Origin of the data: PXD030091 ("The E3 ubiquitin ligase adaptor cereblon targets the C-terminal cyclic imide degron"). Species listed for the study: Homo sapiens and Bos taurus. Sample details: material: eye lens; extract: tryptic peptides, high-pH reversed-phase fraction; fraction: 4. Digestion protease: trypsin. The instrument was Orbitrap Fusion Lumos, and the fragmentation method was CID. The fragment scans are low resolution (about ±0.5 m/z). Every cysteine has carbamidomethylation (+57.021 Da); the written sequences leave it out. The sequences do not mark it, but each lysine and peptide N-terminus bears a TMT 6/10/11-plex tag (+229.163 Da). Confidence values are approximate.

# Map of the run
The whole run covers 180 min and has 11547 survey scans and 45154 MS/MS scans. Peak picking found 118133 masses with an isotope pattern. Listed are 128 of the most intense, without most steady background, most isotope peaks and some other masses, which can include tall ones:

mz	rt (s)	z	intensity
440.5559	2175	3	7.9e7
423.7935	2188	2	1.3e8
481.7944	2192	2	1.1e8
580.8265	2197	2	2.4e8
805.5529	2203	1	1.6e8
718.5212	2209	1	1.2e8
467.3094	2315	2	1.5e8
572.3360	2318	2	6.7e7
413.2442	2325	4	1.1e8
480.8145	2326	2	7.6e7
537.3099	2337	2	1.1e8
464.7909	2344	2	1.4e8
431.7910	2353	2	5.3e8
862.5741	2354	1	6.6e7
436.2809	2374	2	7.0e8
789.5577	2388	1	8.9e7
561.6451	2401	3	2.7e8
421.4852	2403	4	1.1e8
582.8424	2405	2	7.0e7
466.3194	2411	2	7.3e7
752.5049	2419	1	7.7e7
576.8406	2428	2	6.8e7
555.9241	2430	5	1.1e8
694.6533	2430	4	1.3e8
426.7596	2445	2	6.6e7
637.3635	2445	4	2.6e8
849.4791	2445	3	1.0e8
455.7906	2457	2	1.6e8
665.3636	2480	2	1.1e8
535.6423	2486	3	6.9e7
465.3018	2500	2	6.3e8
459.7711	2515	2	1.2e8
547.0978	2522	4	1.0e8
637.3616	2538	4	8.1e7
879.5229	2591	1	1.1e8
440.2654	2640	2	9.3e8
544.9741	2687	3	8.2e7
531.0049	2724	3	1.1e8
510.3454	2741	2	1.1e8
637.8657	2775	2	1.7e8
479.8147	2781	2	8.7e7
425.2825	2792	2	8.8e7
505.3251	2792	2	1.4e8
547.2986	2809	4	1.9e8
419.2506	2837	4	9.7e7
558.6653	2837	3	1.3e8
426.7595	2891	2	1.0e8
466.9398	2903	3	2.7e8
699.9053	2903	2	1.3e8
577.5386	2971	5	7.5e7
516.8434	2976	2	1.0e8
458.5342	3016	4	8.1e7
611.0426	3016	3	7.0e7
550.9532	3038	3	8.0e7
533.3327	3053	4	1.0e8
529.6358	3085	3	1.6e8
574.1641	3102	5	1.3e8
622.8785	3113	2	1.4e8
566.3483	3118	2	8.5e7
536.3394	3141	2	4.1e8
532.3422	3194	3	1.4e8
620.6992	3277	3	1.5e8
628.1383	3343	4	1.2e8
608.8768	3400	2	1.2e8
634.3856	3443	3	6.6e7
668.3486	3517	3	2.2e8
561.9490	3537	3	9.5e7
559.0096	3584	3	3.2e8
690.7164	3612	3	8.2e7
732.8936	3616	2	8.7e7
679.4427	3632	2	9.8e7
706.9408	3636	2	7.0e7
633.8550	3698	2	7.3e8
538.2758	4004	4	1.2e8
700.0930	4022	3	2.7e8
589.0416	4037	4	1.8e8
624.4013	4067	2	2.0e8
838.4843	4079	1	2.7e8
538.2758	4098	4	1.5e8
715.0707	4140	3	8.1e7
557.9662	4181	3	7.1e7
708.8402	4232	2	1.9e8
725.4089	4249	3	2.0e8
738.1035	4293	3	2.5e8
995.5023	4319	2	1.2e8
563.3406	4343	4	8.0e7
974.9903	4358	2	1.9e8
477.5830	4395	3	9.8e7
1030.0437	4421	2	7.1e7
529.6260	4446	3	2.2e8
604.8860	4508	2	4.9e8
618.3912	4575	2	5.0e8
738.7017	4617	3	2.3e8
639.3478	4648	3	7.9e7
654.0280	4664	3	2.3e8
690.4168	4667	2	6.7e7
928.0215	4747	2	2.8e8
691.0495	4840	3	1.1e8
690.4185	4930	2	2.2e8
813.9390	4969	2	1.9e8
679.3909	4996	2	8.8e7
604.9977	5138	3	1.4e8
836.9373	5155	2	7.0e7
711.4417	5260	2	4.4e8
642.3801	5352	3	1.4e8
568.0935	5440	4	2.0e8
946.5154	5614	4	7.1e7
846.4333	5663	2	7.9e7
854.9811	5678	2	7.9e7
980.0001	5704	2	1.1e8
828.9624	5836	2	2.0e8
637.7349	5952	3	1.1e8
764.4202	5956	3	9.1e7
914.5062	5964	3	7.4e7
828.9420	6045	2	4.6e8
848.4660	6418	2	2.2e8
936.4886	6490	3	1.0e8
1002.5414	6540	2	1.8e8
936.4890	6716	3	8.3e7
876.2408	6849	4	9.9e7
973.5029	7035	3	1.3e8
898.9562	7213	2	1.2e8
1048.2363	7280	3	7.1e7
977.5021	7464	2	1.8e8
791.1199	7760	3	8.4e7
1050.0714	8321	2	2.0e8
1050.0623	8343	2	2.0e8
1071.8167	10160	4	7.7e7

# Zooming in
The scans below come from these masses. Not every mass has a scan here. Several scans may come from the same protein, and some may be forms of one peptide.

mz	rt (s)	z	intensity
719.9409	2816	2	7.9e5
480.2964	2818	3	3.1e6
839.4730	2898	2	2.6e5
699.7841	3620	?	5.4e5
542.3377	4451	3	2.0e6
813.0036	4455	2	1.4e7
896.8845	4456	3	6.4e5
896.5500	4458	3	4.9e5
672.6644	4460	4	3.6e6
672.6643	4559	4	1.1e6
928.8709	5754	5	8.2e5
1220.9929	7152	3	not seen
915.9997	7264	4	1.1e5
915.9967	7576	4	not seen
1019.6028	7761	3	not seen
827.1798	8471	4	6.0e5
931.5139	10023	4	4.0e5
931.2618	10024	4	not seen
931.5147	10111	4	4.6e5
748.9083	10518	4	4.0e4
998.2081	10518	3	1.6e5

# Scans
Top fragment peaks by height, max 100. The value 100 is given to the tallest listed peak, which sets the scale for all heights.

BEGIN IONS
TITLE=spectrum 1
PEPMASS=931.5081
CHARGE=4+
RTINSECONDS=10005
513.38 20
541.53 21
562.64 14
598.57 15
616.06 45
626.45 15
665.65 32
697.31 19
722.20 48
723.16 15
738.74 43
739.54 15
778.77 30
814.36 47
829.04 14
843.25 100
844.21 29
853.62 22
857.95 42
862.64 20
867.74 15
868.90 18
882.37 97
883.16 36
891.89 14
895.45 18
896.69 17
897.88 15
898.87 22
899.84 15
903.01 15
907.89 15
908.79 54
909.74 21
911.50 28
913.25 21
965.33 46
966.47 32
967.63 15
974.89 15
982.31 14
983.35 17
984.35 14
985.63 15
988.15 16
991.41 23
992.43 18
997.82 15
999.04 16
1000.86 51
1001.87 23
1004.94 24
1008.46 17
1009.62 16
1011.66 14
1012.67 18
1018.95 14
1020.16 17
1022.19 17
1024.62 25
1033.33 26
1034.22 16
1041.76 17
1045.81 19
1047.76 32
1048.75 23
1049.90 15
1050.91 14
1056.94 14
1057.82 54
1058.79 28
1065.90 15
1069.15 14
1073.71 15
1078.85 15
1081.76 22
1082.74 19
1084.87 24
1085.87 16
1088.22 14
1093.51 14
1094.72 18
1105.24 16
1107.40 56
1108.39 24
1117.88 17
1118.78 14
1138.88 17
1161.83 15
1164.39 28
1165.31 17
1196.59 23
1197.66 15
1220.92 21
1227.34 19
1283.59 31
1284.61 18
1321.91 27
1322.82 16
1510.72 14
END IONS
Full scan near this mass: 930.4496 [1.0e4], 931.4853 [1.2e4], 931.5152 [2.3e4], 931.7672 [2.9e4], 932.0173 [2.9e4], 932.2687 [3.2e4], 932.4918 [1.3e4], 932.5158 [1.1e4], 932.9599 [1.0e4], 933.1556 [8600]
Best hit: SVGEKGVDVIIEMLANVNLSN(+0.98)DLNLLSHGGR, probability 0.85; or SVGEKGVDVIIEMLANVNLSNDLN(+0.98)LLSHGGR, probability 0.05
These differ only in where the modification sits.
From: Zeta-crystallin (CRYZ, O97764)
Interpreted peaks, assuming the first:
y5	513.38
b8^2	616.06
y6	626.45
b9^2	665.65
b10^2	722.20
b11^2	778.77
b12^2	843.25
y8 or y16-18^2	853.62
y16^2	862.64
b13^2	908.79
b14^2	965.33
b15^2	1000.86
y19^2	1020.16
b16^2	1057.82
y10	1081.76
b17^2	1107.40
b18^2	1164.39
y11	1196.59
b19^2	1220.92
y12	1283.59
y12 isotope	1284.61
b21^2	1321.91
y14	1510.72

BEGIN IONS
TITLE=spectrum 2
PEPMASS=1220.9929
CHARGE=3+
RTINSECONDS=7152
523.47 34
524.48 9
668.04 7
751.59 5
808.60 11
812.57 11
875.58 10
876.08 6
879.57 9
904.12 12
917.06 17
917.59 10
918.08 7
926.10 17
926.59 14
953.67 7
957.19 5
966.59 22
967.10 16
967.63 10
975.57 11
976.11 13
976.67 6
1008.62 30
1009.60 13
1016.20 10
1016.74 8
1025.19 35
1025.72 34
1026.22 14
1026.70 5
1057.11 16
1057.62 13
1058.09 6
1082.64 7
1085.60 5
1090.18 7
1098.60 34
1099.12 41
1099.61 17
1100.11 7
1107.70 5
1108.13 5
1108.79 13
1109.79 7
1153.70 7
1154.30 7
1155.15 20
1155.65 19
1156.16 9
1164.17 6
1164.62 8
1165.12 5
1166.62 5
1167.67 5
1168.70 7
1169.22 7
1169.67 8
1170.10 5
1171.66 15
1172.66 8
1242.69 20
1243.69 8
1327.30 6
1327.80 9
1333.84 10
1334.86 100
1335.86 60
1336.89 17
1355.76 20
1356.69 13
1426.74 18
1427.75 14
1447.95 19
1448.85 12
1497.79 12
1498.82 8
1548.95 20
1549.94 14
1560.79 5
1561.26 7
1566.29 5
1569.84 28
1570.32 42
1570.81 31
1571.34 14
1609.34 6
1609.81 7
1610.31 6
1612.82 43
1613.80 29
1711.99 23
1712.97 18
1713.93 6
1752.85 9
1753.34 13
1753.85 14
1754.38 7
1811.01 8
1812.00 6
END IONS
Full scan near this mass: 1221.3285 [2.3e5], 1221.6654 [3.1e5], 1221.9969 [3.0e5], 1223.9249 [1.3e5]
Best hit: TISGGYAEYALAADHTVYTLPEKLDFK, probability 0.99
From: Zeta-crystallin (CRYZ, O97764)
Interpreted peaks:
y2	523.47
y2 isotope	524.48
y7^2	668.04
y4	751.59
b6	808.60
b15^2	875.58
b7	879.57
b16-18^2	917.06
b16^2	926.10
b17-18^2	966.59
b17^2	975.57
b8	1008.62
b8 isotope	1009.60
y13-18^2	1016.20
y13^2	1025.19
b18^2	1057.11
y14^2	1082.64
b19-18^2	1098.60
b19^2	1107.70
y5	1108.79
y5 isotope	1109.79
b20-18^2	1155.15
b20^2	1164.17
b9	1171.66
b9 isotope	1172.66
b10	1242.69
b10 isotope	1243.69
y19^2	1327.30
y7	1334.86
y7 isotope	1335.86
b11	1355.76
b11 isotope	1356.69
b12	1426.74
b12 isotope	1427.75
y8	1447.95
y8 isotope	1448.85
b13	1497.79
b13 isotope	1498.82
y9	1548.95
y9 isotope	1549.94
b25^2	1570.32
y25^2	1609.34
b14	1612.82
b14 isotope	1613.80
y10	1711.99
y10 isotope	1712.97
y11	1811.01
y11 isotope	1812.00

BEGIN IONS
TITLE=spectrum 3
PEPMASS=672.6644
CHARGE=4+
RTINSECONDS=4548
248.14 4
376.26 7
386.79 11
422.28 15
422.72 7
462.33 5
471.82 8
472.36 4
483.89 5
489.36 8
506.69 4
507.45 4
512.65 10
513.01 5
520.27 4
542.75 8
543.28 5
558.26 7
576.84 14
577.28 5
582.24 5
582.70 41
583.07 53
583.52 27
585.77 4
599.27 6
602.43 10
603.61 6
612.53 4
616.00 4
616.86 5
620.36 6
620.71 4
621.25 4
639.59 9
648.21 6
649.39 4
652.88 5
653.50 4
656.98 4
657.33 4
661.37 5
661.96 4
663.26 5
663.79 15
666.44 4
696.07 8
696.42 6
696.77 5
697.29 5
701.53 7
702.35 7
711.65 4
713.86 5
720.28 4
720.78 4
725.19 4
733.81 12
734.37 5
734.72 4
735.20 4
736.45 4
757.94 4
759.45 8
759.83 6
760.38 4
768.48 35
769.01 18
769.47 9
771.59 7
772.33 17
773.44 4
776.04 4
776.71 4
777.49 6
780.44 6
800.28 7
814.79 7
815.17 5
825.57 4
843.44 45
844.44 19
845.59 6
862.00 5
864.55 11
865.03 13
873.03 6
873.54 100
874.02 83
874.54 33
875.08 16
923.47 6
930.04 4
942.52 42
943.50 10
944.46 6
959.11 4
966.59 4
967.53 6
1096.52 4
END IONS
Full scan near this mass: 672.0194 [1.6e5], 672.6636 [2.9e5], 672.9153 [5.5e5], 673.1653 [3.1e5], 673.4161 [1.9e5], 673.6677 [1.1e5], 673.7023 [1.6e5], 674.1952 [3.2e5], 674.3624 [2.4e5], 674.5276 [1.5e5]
Best hit: LQSDVAVPIPKDHQVLIK, probability 0.99
From: Zeta-crystallin (CRYZ, O97764)
Interpreted peaks:
y1	376.26
b5^2	386.79
b6^2	422.28
b7^2	471.82
y2	489.36
y9^3	512.65
b3	558.26
b9^2	576.84
y11^3	583.07
y3	602.43
y13^3	639.59
y4	701.53
b16^3 or y16-18^3	733.81
y9^2	768.48
b5	772.33
b5 isotope	773.44
b6	843.44
b6 isotope	844.44
y11-18^2	864.55
y11^2	873.54
b7	942.52
b7 isotope	943.50
y6	966.59

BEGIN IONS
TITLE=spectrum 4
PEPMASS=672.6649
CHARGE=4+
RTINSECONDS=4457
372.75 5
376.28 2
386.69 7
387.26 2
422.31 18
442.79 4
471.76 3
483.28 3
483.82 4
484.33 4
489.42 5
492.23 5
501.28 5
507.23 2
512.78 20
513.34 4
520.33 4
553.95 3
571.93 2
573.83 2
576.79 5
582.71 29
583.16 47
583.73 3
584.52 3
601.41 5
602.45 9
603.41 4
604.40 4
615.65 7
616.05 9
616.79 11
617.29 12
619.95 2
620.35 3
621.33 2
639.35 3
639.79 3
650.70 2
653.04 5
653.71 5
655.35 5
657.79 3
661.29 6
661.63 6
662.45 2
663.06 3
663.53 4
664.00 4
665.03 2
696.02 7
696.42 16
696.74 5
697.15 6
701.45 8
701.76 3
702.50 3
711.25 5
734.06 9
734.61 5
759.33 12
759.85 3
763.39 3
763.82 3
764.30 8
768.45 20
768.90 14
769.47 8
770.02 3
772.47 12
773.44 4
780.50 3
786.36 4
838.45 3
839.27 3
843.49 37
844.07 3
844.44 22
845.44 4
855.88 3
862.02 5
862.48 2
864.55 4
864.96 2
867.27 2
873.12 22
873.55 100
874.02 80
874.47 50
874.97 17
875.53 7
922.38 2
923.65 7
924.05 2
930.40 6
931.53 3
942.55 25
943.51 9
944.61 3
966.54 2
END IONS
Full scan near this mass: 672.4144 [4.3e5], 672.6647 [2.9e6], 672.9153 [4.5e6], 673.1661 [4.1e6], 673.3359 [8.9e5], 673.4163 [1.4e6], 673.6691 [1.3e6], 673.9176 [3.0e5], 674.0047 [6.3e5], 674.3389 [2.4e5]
The same precursor as scan 3, but 2 min earlier. Shared peaks include that scan's b7, y1, y2, y3, y9^2, y9^3, y11^2 and y11^3.
Best hit: LQSDVAVPIPKDHQVLIK, probability 0.99
From: Zeta-crystallin (CRYZ, O97764)
Interpreted peaks:
y1	376.28
b6^2	422.31
y2	489.42
y9^3	512.78
y11^3	583.16
y3	602.45
y3 isotope	603.41
y12^3	616.05
b15^3	696.42
b16^3 or y16-18^3	734.06
y9^2	768.45
b5	772.47
b5 isotope	773.44
b6	843.49
y11^2	873.55
b7	942.55
b7 isotope	943.51

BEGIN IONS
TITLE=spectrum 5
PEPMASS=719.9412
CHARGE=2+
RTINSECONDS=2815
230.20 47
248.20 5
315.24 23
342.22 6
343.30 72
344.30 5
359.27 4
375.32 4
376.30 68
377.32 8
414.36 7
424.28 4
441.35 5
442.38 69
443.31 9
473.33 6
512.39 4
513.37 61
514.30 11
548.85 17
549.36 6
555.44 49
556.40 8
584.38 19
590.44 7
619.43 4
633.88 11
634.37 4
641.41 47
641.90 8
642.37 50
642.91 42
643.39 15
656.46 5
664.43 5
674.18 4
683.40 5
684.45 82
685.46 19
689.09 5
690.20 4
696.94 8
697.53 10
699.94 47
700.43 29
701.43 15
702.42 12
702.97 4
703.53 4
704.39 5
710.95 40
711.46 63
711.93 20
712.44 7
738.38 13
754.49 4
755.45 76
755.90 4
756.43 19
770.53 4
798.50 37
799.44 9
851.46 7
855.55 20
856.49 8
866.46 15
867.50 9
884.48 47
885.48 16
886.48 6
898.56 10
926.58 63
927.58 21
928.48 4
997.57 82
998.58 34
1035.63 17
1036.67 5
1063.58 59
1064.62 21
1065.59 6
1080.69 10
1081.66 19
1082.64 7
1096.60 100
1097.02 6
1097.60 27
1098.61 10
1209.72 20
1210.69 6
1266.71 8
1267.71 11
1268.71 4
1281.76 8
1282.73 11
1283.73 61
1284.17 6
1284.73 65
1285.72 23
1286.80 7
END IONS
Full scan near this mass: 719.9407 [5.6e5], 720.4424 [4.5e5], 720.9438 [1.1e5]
Best hit: IVLENGAHK, probability 0.99
From: Zeta-crystallin (CRYZ, O97764)
Interpreted peaks:
a1	315.24
b1	343.30
y1-17	359.27
y1	376.30
y1 isotope	377.32
a2	414.36
b2-18	424.28
b2	442.38
b2 isotope	443.31
y2	513.37
y2 isotope	514.30
y8^2	548.85
b3	555.44
b3 isotope	556.40
y3	584.38
y4	641.41
a4	656.46
b4	684.45
b4 isotope	685.46
precursor-18^2	710.95
y5-17	738.38
y5	755.45
a5	770.53
b5	798.50
b5 isotope	799.44
b6	855.55
b6 isotope	856.49
y6-18	866.46
y6	884.48
y6 isotope	885.48
a7	898.56
b7	926.58
b7 isotope	927.58
y7	997.57
y7 isotope	998.58
a8	1035.63
b8	1063.58
b8 isotope	1064.62
y8	1096.60

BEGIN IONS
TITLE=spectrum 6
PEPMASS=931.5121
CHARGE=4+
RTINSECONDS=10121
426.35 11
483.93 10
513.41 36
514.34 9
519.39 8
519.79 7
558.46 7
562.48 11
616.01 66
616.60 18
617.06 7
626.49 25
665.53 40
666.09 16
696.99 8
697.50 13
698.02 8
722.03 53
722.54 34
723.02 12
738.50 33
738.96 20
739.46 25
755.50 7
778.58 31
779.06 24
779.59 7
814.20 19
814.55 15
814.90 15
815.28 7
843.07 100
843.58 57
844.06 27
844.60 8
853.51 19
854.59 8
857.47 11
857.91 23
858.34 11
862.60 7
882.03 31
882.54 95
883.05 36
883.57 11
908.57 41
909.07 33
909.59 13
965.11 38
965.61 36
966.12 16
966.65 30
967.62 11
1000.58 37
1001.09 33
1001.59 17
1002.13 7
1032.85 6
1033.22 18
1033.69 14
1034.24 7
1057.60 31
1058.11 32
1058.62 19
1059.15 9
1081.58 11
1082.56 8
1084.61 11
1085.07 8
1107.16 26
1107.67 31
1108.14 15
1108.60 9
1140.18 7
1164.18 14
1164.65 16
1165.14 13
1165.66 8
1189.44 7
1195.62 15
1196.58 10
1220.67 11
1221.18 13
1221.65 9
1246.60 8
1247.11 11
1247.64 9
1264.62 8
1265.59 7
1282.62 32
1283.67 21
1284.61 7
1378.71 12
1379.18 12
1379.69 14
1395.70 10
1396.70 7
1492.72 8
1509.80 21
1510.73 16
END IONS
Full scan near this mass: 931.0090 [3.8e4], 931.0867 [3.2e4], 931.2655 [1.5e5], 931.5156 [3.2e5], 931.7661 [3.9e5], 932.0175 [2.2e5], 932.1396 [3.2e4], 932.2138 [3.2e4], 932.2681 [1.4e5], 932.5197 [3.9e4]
Best hit: SVGEKGVDVIIEMLAN(+0.98)VNLSNDLNLLSHGGR, probability 0.45; or SVGEKGVDVIIEMLANVN(+0.98)LSNDLNLLSHGGR, probability 0.30; or SVGEKGVDVIIEMLANVNLSNDLNLLSHGGR at M+1, probability 0.10; or SVGEKGVDVIIEMLANVNLSN(+0.98)DLNLLSHGGR, probability 0.05
From: Zeta-crystallin (CRYZ, O97764)
Interpreted peaks, assuming the first:
y4	426.35
y9^2	483.93
y5	513.41
y5 isotope	514.34
b7^2	558.46
b8^2	616.01
y6	626.49
b9^2	665.53
b10^2	722.03
b11^2	778.58
b12^2	843.07
y8	853.51
y8 isotope	854.59
y16^2	862.60
b13^2	908.57
b14^2	965.11
b15^2	1000.58
b16^2	1058.11
y10	1081.58
y10 isotope	1082.56
y20^2 or y28^3	1084.61
b17^2	1107.67
b18^2	1164.65
y11	1195.62
y11 isotope	1196.58
b19^2	1221.18
y23^2	1247.11
y12	1282.62
y12 isotope	1283.67
b22^2	1379.69
y13	1395.70
y13 isotope	1396.70
y14	1509.80
y14 isotope	1510.73

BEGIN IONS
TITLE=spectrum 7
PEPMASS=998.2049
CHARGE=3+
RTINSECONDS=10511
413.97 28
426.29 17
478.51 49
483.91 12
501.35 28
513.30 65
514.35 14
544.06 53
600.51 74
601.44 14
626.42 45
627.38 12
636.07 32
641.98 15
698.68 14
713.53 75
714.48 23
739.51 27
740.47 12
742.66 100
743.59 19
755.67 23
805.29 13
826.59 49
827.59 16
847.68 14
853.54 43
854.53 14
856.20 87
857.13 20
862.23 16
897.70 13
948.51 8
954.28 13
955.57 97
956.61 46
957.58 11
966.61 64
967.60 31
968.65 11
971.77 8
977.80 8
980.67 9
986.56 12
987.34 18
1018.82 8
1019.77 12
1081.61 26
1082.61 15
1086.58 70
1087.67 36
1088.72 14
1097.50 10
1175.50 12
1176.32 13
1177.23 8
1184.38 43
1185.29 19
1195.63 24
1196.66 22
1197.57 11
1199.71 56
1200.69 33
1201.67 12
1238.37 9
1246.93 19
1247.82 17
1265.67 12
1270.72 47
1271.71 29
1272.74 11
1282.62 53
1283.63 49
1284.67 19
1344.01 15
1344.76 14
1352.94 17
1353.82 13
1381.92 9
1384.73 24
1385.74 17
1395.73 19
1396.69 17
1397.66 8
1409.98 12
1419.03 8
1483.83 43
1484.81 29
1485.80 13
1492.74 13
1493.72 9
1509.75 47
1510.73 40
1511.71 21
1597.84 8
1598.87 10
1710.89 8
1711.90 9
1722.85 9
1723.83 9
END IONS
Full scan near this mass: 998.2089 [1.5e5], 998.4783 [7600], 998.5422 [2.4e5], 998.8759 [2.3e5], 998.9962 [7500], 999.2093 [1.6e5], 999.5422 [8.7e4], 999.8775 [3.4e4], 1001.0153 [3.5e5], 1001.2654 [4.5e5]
Compared with scan 1, this peptide measures about 730.41 Da lighter. Shared peaks include that scan's y5, y6, y10, y16^2 and y19^2. Shifted by that mass, divided by the ion's charge: scan 1's b12^2 to 478.51 (b7^2 here), b19^2 to 856.20 (b14^2 here).
Best hit: GVDVIIEMLANVNLSNDLNLLSHGGR, probability 0.99
From: Zeta-crystallin (CRYZ, O97764)
Interpreted peaks:
y4	426.29
b7^2	478.51
y9^2	483.91
b3	501.35
y5	513.30
y5 isotope	514.35
b4 or b9^2	600.51
y6	626.42
y6 isotope	627.38
y12^2	641.98
y13^2	698.68
b5	713.53
b5 isotope	714.48
y7	739.51
y7 isotope	740.47
y14^2	755.67
y15^2	805.29
b6	826.59
b6 isotope	827.59
y8	853.54
y8 isotope	854.53
b14^2	856.20
y16^2	862.23
y17^2	897.70
y18^2	954.28
b7	955.57
y9	966.61
y9 isotope	967.60
y19^2	1019.77
y10	1081.61
y10 isotope	1082.61
b8	1086.58
b8 isotope	1087.67
b20^2	1184.38
y11	1195.63
y11 isotope	1196.66
b9	1199.71
b9 isotope	1200.69
y23^2	1246.93
y12-17	1265.67
b10	1270.72
b10 isotope	1271.71
y12	1282.62
y12 isotope	1283.63
b23^2	1352.94
b11	1384.73
b11 isotope	1385.74
y13	1395.73
y13 isotope	1396.69
b25^2	1409.98
b12	1483.83
b12 isotope	1484.81
y14-17	1492.74
y14-17 isotope	1493.72
y14	1509.75
y14 isotope	1510.73
b13	1597.84
b13 isotope	1598.87
y16	1722.85
y16 isotope	1723.83

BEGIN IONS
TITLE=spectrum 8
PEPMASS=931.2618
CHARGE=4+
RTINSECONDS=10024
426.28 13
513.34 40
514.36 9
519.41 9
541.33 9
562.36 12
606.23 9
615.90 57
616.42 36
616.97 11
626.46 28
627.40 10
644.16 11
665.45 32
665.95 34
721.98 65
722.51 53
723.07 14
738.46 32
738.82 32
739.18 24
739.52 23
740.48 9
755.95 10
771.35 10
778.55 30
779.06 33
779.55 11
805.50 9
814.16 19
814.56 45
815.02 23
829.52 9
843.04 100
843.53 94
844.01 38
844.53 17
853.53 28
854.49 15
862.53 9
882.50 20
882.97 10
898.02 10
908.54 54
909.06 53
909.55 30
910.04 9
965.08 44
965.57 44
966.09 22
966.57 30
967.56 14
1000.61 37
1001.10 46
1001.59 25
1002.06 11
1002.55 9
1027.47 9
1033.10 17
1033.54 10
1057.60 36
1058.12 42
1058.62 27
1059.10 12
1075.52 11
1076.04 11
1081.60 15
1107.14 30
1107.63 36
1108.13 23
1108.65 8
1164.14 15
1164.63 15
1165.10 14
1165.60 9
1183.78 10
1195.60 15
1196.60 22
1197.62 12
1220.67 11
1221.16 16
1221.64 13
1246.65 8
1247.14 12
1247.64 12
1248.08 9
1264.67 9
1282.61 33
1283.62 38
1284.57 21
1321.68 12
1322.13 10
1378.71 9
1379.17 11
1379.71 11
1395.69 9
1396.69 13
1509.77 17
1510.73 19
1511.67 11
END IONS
Relative to scan 1, the neutral mass is about 0.99 Da lighter. Recurring here: that scan's b15^2, b16^2, b17^2, b18^2, b19^2, y5, y6 and y10.
Best hit: SVGEKGVDVIIEMLANVNLSNDLNLLSHGGR, probability 0.99
From: Zeta-crystallin (CRYZ, O97764)
Interpreted peaks:
y4	426.28
y5	513.34
y5 isotope	514.36
b8^2	615.90
y6	626.46
y6 isotope	627.40
b9^2	665.45
b10^2	721.98
b11^2	778.55
b12^2	843.04
y8	853.53
y8 isotope	854.49
b13^2	908.54
b14^2	965.08
b15^2	1000.61
b16^2	1057.60
y10	1081.60
b17^2	1107.63
b18^2	1164.14
y11	1195.60
b19^2	1220.67
y23^2	1246.65
y12-18 or b20^2	1264.67
y12	1282.61
b22^2 or y13-17	1378.71
y13	1395.69
y14	1509.77
y14 isotope	1510.73

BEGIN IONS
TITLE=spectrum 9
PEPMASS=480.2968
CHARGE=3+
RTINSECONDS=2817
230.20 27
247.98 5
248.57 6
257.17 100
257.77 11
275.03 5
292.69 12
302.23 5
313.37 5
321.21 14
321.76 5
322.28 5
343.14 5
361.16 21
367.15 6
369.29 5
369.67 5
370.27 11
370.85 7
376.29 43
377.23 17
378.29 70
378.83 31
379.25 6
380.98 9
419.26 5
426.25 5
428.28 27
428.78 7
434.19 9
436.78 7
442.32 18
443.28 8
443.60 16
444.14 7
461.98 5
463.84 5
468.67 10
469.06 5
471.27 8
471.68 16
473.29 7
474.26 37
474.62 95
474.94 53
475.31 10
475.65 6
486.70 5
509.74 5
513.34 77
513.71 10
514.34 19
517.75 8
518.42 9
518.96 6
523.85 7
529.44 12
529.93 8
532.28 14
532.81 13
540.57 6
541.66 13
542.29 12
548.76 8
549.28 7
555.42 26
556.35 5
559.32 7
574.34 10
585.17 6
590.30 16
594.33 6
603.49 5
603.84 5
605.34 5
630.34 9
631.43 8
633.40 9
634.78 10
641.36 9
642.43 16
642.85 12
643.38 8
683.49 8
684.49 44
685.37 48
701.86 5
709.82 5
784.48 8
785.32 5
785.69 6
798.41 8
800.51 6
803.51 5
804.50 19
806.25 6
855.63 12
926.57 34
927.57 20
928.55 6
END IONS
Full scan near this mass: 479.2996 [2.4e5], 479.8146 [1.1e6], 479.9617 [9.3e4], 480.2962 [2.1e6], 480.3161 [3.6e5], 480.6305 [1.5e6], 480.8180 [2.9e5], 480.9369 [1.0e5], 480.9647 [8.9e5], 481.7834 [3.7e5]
Same neutral mass as scan 5, at another charge and at about the same time. Shared peaks include scan 5's b3, b4, b5, b6, b7, y1, y2 and y4.
Best hit: IVLENGAHK, probability 0.99
From: Zeta-crystallin (CRYZ, O97764)
Interpreted peaks:
y2^2	257.17
y3^2	292.69
y4^2	321.21
y1	376.29
y5^2	378.29
b6^2	428.28
b2	442.32
precursor-18^3	474.62
y2	513.34
b8^2	532.28
b3	555.42
b3 isotope	556.35
y4	641.36
b4	684.49
b5	798.41
b6	855.63
b7	926.57
b7 isotope	927.57

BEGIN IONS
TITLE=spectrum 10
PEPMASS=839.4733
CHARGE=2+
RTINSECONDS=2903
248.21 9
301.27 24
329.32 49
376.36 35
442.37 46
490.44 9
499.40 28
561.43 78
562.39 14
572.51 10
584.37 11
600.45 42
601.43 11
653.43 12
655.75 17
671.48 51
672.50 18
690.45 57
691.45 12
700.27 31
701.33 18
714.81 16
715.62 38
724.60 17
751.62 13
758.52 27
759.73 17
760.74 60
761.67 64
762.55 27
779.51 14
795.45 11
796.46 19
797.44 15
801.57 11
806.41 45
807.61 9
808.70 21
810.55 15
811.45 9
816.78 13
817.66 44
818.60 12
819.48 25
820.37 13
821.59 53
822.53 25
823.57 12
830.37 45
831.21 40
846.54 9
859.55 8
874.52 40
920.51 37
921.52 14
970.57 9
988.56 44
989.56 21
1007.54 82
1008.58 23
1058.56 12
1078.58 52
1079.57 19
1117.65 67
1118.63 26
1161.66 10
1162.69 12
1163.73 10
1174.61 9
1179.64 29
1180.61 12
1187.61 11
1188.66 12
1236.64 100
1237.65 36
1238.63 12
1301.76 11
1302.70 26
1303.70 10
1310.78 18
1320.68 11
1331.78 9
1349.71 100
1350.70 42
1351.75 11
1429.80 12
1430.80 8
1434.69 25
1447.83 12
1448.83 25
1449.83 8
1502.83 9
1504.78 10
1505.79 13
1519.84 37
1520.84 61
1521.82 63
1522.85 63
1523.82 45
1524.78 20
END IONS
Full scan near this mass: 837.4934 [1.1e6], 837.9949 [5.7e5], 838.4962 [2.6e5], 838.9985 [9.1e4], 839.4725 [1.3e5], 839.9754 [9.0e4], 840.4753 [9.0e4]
Best hit: VLGTASTEEGQK, probability 0.99
From: Zeta-crystallin (CRYZ, O97764)
Interpreted peaks:
a1	301.27
b1	329.32
y1	376.36
b2	442.37
b3	499.40
y3	561.43
y3 isotope	562.39
a4	572.51
b4	600.45
b4 isotope	601.43
b5-18	653.43
b5	671.48
b5 isotope	672.50
y4	690.45
y4 isotope	691.45
b6	758.52
y5	819.48
y5 isotope	820.37
precursor-18^2	830.37
b7	859.55
y6	920.51
y6 isotope	921.52
b8-18	970.57
b8	988.56
y7	1007.54
y7 isotope	1008.58
y8	1078.58
y8 isotope	1079.57
b9	1117.65
b9 isotope	1118.63
y9-18	1161.66
b10	1174.61
y9	1179.64
y9 isotope	1180.61
y10	1236.64
y10 isotope	1237.65
b11	1302.70
b11 isotope	1303.70
y11-18	1331.78
y11	1349.71
y11 isotope	1350.70

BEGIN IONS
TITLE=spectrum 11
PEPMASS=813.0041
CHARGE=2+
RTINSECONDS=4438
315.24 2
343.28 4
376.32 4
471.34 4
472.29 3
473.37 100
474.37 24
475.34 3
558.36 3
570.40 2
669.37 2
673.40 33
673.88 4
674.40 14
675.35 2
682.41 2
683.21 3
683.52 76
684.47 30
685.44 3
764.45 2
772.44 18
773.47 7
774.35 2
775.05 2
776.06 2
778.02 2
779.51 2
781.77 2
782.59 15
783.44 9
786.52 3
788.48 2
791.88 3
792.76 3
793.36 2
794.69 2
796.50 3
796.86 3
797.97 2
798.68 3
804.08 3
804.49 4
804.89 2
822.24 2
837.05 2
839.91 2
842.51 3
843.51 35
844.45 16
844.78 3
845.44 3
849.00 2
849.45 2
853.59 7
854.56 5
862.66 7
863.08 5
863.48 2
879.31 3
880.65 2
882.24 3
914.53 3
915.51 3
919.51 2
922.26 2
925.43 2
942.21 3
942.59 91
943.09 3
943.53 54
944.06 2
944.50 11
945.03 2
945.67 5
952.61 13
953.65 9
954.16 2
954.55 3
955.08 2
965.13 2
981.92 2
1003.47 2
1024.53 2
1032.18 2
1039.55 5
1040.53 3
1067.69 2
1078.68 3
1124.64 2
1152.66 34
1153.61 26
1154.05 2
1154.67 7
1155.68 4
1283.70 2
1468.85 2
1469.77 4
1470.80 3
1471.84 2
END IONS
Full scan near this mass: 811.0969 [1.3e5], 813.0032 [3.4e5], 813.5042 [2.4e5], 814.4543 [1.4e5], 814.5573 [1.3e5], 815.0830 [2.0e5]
Relative to scan 3, this peptide measures about 1062.63 Da lighter. Shared peaks include scan 3's b3, b5, b6, b7 and y1.
Best hit: LQSDVAVPIPK, probability 0.99
From: Zeta-crystallin (CRYZ, O97764)
Interpreted peaks:
a1	315.24
b1	343.28
y1	376.32
b2	471.34
y2	473.37
y2 isotope	474.37
b3	558.36
b4	673.40
y4	683.52
y4 isotope	684.47
b5	772.44
b5 isotope	773.47
y5	782.59
y5 isotope	783.44
b6	843.51
b6 isotope	844.45
y6	853.59
y6 isotope	854.56
a7	914.53
b7	942.59
y7	952.61
y7 isotope	953.65
b8	1039.55
b8 isotope	1040.53
b9	1152.66
b9 isotope	1153.61

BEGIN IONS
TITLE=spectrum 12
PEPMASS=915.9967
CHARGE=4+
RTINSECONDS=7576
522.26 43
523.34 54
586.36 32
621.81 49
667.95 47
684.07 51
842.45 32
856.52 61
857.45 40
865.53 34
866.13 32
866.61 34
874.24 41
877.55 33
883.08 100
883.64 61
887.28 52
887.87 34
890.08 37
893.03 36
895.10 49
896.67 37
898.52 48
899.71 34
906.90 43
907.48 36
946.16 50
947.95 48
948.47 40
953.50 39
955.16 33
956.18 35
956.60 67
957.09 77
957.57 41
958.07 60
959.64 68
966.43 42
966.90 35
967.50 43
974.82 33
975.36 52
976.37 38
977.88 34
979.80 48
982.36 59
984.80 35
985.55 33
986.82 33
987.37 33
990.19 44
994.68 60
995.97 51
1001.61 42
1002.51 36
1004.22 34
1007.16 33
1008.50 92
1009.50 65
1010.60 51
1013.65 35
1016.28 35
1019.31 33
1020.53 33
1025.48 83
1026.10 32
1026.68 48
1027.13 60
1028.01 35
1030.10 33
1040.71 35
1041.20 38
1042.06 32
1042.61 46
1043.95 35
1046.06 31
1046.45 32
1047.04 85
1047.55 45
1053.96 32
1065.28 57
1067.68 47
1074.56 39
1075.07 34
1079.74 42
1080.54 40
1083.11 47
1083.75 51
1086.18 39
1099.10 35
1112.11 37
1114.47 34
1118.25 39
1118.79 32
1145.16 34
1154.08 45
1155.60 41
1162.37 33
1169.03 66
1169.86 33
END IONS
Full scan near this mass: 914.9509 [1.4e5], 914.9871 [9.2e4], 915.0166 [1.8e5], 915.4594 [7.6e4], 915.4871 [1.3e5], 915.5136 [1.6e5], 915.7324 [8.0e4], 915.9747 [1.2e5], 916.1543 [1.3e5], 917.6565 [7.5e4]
Best hit: TISGGYAEYALAADHTVYTLPEKLDFK, probability 0.90
From: Zeta-crystallin (CRYZ, O97764)
Interpreted peaks:
y2	523.34
b8	1008.50
b8 isotope	1009.50
y15^2	1118.25

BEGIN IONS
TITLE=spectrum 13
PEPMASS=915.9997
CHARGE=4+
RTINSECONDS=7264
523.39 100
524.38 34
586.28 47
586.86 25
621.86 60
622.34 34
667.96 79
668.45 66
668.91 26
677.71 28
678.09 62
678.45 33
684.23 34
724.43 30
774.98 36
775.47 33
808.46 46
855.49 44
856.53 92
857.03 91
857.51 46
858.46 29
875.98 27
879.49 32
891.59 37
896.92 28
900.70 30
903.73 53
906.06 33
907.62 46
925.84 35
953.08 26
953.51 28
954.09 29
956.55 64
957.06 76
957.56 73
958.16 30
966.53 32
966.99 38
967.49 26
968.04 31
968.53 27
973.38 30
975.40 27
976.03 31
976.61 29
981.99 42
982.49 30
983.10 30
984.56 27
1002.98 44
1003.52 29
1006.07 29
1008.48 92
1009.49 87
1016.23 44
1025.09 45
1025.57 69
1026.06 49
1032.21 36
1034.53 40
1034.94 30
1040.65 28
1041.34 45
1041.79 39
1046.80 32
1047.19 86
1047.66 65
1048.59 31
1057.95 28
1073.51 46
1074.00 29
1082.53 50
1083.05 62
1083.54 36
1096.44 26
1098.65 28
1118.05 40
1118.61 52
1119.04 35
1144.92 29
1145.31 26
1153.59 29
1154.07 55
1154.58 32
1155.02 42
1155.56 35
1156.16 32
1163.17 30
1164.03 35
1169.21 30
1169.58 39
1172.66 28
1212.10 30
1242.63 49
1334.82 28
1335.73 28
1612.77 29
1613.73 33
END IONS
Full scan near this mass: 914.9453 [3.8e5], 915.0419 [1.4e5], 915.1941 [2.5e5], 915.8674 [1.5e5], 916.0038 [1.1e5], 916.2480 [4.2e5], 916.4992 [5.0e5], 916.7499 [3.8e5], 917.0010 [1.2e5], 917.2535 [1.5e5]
The same precursor as scan 12, but 5 min earlier. Shared peaks include scan 12's b8, y2 and y15^2.
Best hit: TISGGYAEYALAADHTVYTLPEKLDFK, probability 0.99
From: Zeta-crystallin (CRYZ, O97764)
Interpreted peaks:
y2	523.39
y2 isotope	524.38
b6	808.46
b7	879.49
b16^2	925.84
b17^2	975.40
b8	1008.48
y13^2	1025.09
y14^2	1083.05
b19-18^2	1098.65
y15^2	1118.61
y16^2	1154.07
b20^2	1164.03
b10	1242.63
y7	1334.82
y7 isotope	1335.73
b14	1612.77
b14 isotope	1613.73

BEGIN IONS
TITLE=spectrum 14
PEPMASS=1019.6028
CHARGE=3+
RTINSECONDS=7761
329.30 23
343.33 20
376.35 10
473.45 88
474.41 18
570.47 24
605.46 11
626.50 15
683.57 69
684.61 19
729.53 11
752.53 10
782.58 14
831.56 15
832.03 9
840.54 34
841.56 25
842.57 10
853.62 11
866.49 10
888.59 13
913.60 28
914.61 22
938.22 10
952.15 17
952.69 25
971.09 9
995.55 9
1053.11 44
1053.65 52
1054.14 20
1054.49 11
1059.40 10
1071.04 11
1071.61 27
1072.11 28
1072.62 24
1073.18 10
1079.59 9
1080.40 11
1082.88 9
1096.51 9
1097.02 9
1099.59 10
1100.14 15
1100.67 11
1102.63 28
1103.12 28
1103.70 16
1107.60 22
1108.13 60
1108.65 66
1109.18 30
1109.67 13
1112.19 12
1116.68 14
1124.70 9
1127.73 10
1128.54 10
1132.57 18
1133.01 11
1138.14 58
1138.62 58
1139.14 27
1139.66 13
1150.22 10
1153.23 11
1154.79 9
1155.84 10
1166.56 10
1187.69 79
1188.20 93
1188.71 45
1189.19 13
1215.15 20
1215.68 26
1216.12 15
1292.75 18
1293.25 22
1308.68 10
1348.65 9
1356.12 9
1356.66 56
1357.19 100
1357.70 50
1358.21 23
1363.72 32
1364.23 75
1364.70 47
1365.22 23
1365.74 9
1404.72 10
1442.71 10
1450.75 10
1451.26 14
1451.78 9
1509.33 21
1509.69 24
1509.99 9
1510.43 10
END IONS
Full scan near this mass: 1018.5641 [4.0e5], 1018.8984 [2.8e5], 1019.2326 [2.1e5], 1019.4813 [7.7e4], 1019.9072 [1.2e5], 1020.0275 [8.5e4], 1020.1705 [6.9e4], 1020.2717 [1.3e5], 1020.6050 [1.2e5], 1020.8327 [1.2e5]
Compared with scan 11, this peptide measures about 1431.79 Da heavier. Recurring here: scan 11's y1, y2, y4, y5, y6 and y7.
Best hit: VFEFGGPEVLKLQSDVAVPIPK, probability 0.99
From: Zeta-crystallin (CRYZ, O97764)
Interpreted peaks:
b1	329.30
y1	376.35
y2	473.45
y2 isotope	474.41
b3	605.46
y4	683.57
y4 isotope	684.61
b4	752.53
y5	782.58
b11^2	831.56
y6	853.62
b6	866.49
b13^2	952.15
y7	952.69
b14^2	995.55
b15^2	1053.11
y16^2	1096.51
b16^2	1102.63
y17^2	1124.70
b17^2	1138.14
y18^2	1153.23
y9	1154.79
b18^2	1187.69
b20^2	1292.75
y21^2	1364.70

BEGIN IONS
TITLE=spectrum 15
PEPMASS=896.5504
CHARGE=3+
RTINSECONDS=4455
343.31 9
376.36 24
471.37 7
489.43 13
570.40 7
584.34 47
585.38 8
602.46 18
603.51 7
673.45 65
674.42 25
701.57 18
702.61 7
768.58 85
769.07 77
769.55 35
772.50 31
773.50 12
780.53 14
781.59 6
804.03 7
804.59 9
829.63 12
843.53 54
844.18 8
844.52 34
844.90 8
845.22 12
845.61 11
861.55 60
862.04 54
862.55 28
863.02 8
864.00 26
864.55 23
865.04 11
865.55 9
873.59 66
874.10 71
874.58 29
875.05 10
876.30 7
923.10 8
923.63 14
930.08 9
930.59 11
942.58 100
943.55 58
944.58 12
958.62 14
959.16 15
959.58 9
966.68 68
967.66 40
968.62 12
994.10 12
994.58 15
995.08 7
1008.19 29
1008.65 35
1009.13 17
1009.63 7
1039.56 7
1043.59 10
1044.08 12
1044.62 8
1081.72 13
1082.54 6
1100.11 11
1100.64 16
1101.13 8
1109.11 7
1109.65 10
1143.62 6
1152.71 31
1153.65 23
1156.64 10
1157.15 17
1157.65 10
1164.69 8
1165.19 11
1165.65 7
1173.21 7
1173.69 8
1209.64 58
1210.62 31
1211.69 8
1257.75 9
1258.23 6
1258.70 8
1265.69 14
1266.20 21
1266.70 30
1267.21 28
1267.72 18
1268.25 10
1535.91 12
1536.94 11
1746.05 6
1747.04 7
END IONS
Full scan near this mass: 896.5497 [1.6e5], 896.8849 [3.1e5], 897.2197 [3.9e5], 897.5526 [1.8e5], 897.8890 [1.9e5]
The same neutral mass as scan 3, in a different charge state, but 2 min earlier. The peaks in common include scan 3's b7, y1, y2, y3, y4, y6, y9^2 and y11^2.
Best hit: LQSDVAVPIPKDHQVLIK, probability 0.99
From: Zeta-crystallin (CRYZ, O97764)
Interpreted peaks:
b1	343.31
y1	376.36
y2	489.43
y3	602.46
y3 isotope	603.51
b4	673.45
b4 isotope	674.42
y4	701.57
y4 isotope	702.61
y9^2	768.58
b5	772.50
b5 isotope	773.50
b11^2	804.03
y5	829.63
b6	843.53
b12^2	861.55
y11-18^2	864.55
y11^2	873.59
y12^2	923.10
b13^2	930.08
b7	942.58
b7 isotope	943.55
y13^2	958.62
y6	966.68
y6 isotope	967.66
b14^2	994.10
y14^2	1008.19
b8	1039.56
b15^2	1044.08
y7	1081.72
y7 isotope	1082.54
y16^2	1109.65
b9	1152.71
b9 isotope	1153.65
b17^2	1157.15
y17^2	1173.21
y9	1535.91
y9 isotope	1536.94
y11	1746.05
y11 isotope	1747.04

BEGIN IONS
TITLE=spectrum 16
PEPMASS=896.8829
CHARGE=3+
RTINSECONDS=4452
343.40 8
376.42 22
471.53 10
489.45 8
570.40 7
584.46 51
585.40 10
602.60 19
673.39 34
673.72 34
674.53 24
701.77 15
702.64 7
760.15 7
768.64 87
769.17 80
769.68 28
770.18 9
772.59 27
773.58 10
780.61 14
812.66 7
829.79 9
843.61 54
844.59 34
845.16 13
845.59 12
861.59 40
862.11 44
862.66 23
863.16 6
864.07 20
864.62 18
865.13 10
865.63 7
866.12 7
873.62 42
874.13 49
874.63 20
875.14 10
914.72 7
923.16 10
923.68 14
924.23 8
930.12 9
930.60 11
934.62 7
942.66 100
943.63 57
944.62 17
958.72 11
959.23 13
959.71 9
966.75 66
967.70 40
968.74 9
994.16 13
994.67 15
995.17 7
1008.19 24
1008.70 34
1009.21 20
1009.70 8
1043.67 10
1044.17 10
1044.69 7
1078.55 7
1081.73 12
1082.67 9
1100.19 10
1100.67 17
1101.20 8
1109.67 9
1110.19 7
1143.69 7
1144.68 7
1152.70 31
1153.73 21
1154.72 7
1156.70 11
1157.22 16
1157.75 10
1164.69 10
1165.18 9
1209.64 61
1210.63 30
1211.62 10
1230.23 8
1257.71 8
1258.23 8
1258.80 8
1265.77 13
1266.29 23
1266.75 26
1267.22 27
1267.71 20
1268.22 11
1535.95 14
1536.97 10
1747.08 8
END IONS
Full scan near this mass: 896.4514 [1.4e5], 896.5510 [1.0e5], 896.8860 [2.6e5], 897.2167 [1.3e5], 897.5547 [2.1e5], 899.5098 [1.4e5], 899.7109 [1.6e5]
Best hit: LQSDVAVPIPKDHQVLIK at M+1, probability 0.70; or LQSDVAVPIPKDHQ(+0.98)VLIK, probability 0.15
Either deamidation, or the instrument picked a heavier isotope.
From: Zeta-crystallin (CRYZ, O97764), if the peptide is right
Interpreted peaks, assuming the first:
b1	343.40
y1	376.42
b2 or y2-18	471.53
y2	489.45
y3-18	584.46
y3-18 isotope	585.40
y3	602.60
b4	673.39
y9^2	768.64
b5	772.59
b5 isotope	773.58
y5-17	812.66
y5	829.79
b6	843.61
b6 isotope	844.59
b12^2	861.59
y11-18^2	864.62
y11^2	873.62
y12^2	923.16
b13^2	930.12
b7	942.66
b7 isotope	943.63
y13^2	958.72
y6	966.75
y6 isotope	967.70
b14^2	994.16
y14^2	1008.19
b15^2	1043.67
y7	1081.73
y7 isotope	1082.67
b16^2 or y16-18^2	1100.19
y16^2	1109.67
b9	1152.70
b9 isotope	1153.73
b17^2	1156.70
y9	1535.95
y9 isotope	1536.97

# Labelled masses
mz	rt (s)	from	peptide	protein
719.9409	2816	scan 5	IVLENGAHK	CRYZ
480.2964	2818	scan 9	IVLENGAHK	CRYZ
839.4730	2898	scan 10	VLGTASTEEGQK	CRYZ
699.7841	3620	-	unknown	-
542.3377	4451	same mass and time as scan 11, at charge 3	LQSDVAVPIPK	CRYZ
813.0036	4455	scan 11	LQSDVAVPIPK	CRYZ
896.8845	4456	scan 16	LQSDVAVPIPKDHQVLIK at M+1 (uncertain)	CRYZ, if the peptide is right
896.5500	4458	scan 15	LQSDVAVPIPKDHQVLIK	CRYZ
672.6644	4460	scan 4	LQSDVAVPIPKDHQVLIK	CRYZ
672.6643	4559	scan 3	LQSDVAVPIPKDHQVLIK	CRYZ
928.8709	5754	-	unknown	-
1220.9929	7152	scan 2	TISGGYAEYALAADHTVYTLPEKLDFK	CRYZ
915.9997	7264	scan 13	TISGGYAEYALAADHTVYTLPEKLDFK	CRYZ
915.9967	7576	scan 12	TISGGYAEYALAADHTVYTLPEKLDFK	CRYZ
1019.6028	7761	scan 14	VFEFGGPEVLKLQSDVAVPIPK	CRYZ
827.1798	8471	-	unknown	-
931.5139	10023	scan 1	SVGEKGVDVIIEMLANVNLSN(+0.98)DLNLLSHGGR (site uncertain)	CRYZ
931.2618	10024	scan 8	SVGEKGVDVIIEMLANVNLSNDLNLLSHGGR	CRYZ
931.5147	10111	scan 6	SVGEKGVDVIIEMLAN(+0.98)VNLSNDLNLLSHGGR (modification uncertain)	CRYZ
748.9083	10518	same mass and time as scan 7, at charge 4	GVDVIIEMLANVNLSNDLNLLSHGGR	CRYZ
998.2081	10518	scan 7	GVDVIIEMLANVNLSNDLNLLSHGGR	CRYZ

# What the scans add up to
- Scans 1, 2, 3, 4, 5, 6, 7, 8, 9, 10, 11, 12, 13, 14 and 15: 8 peptides of Zeta-crystallin (CRYZ, O97764). These scans cover residues 13-41, 98-124, 176-196 and 212-242 of its 330 residues. Scan 16 may belong here too.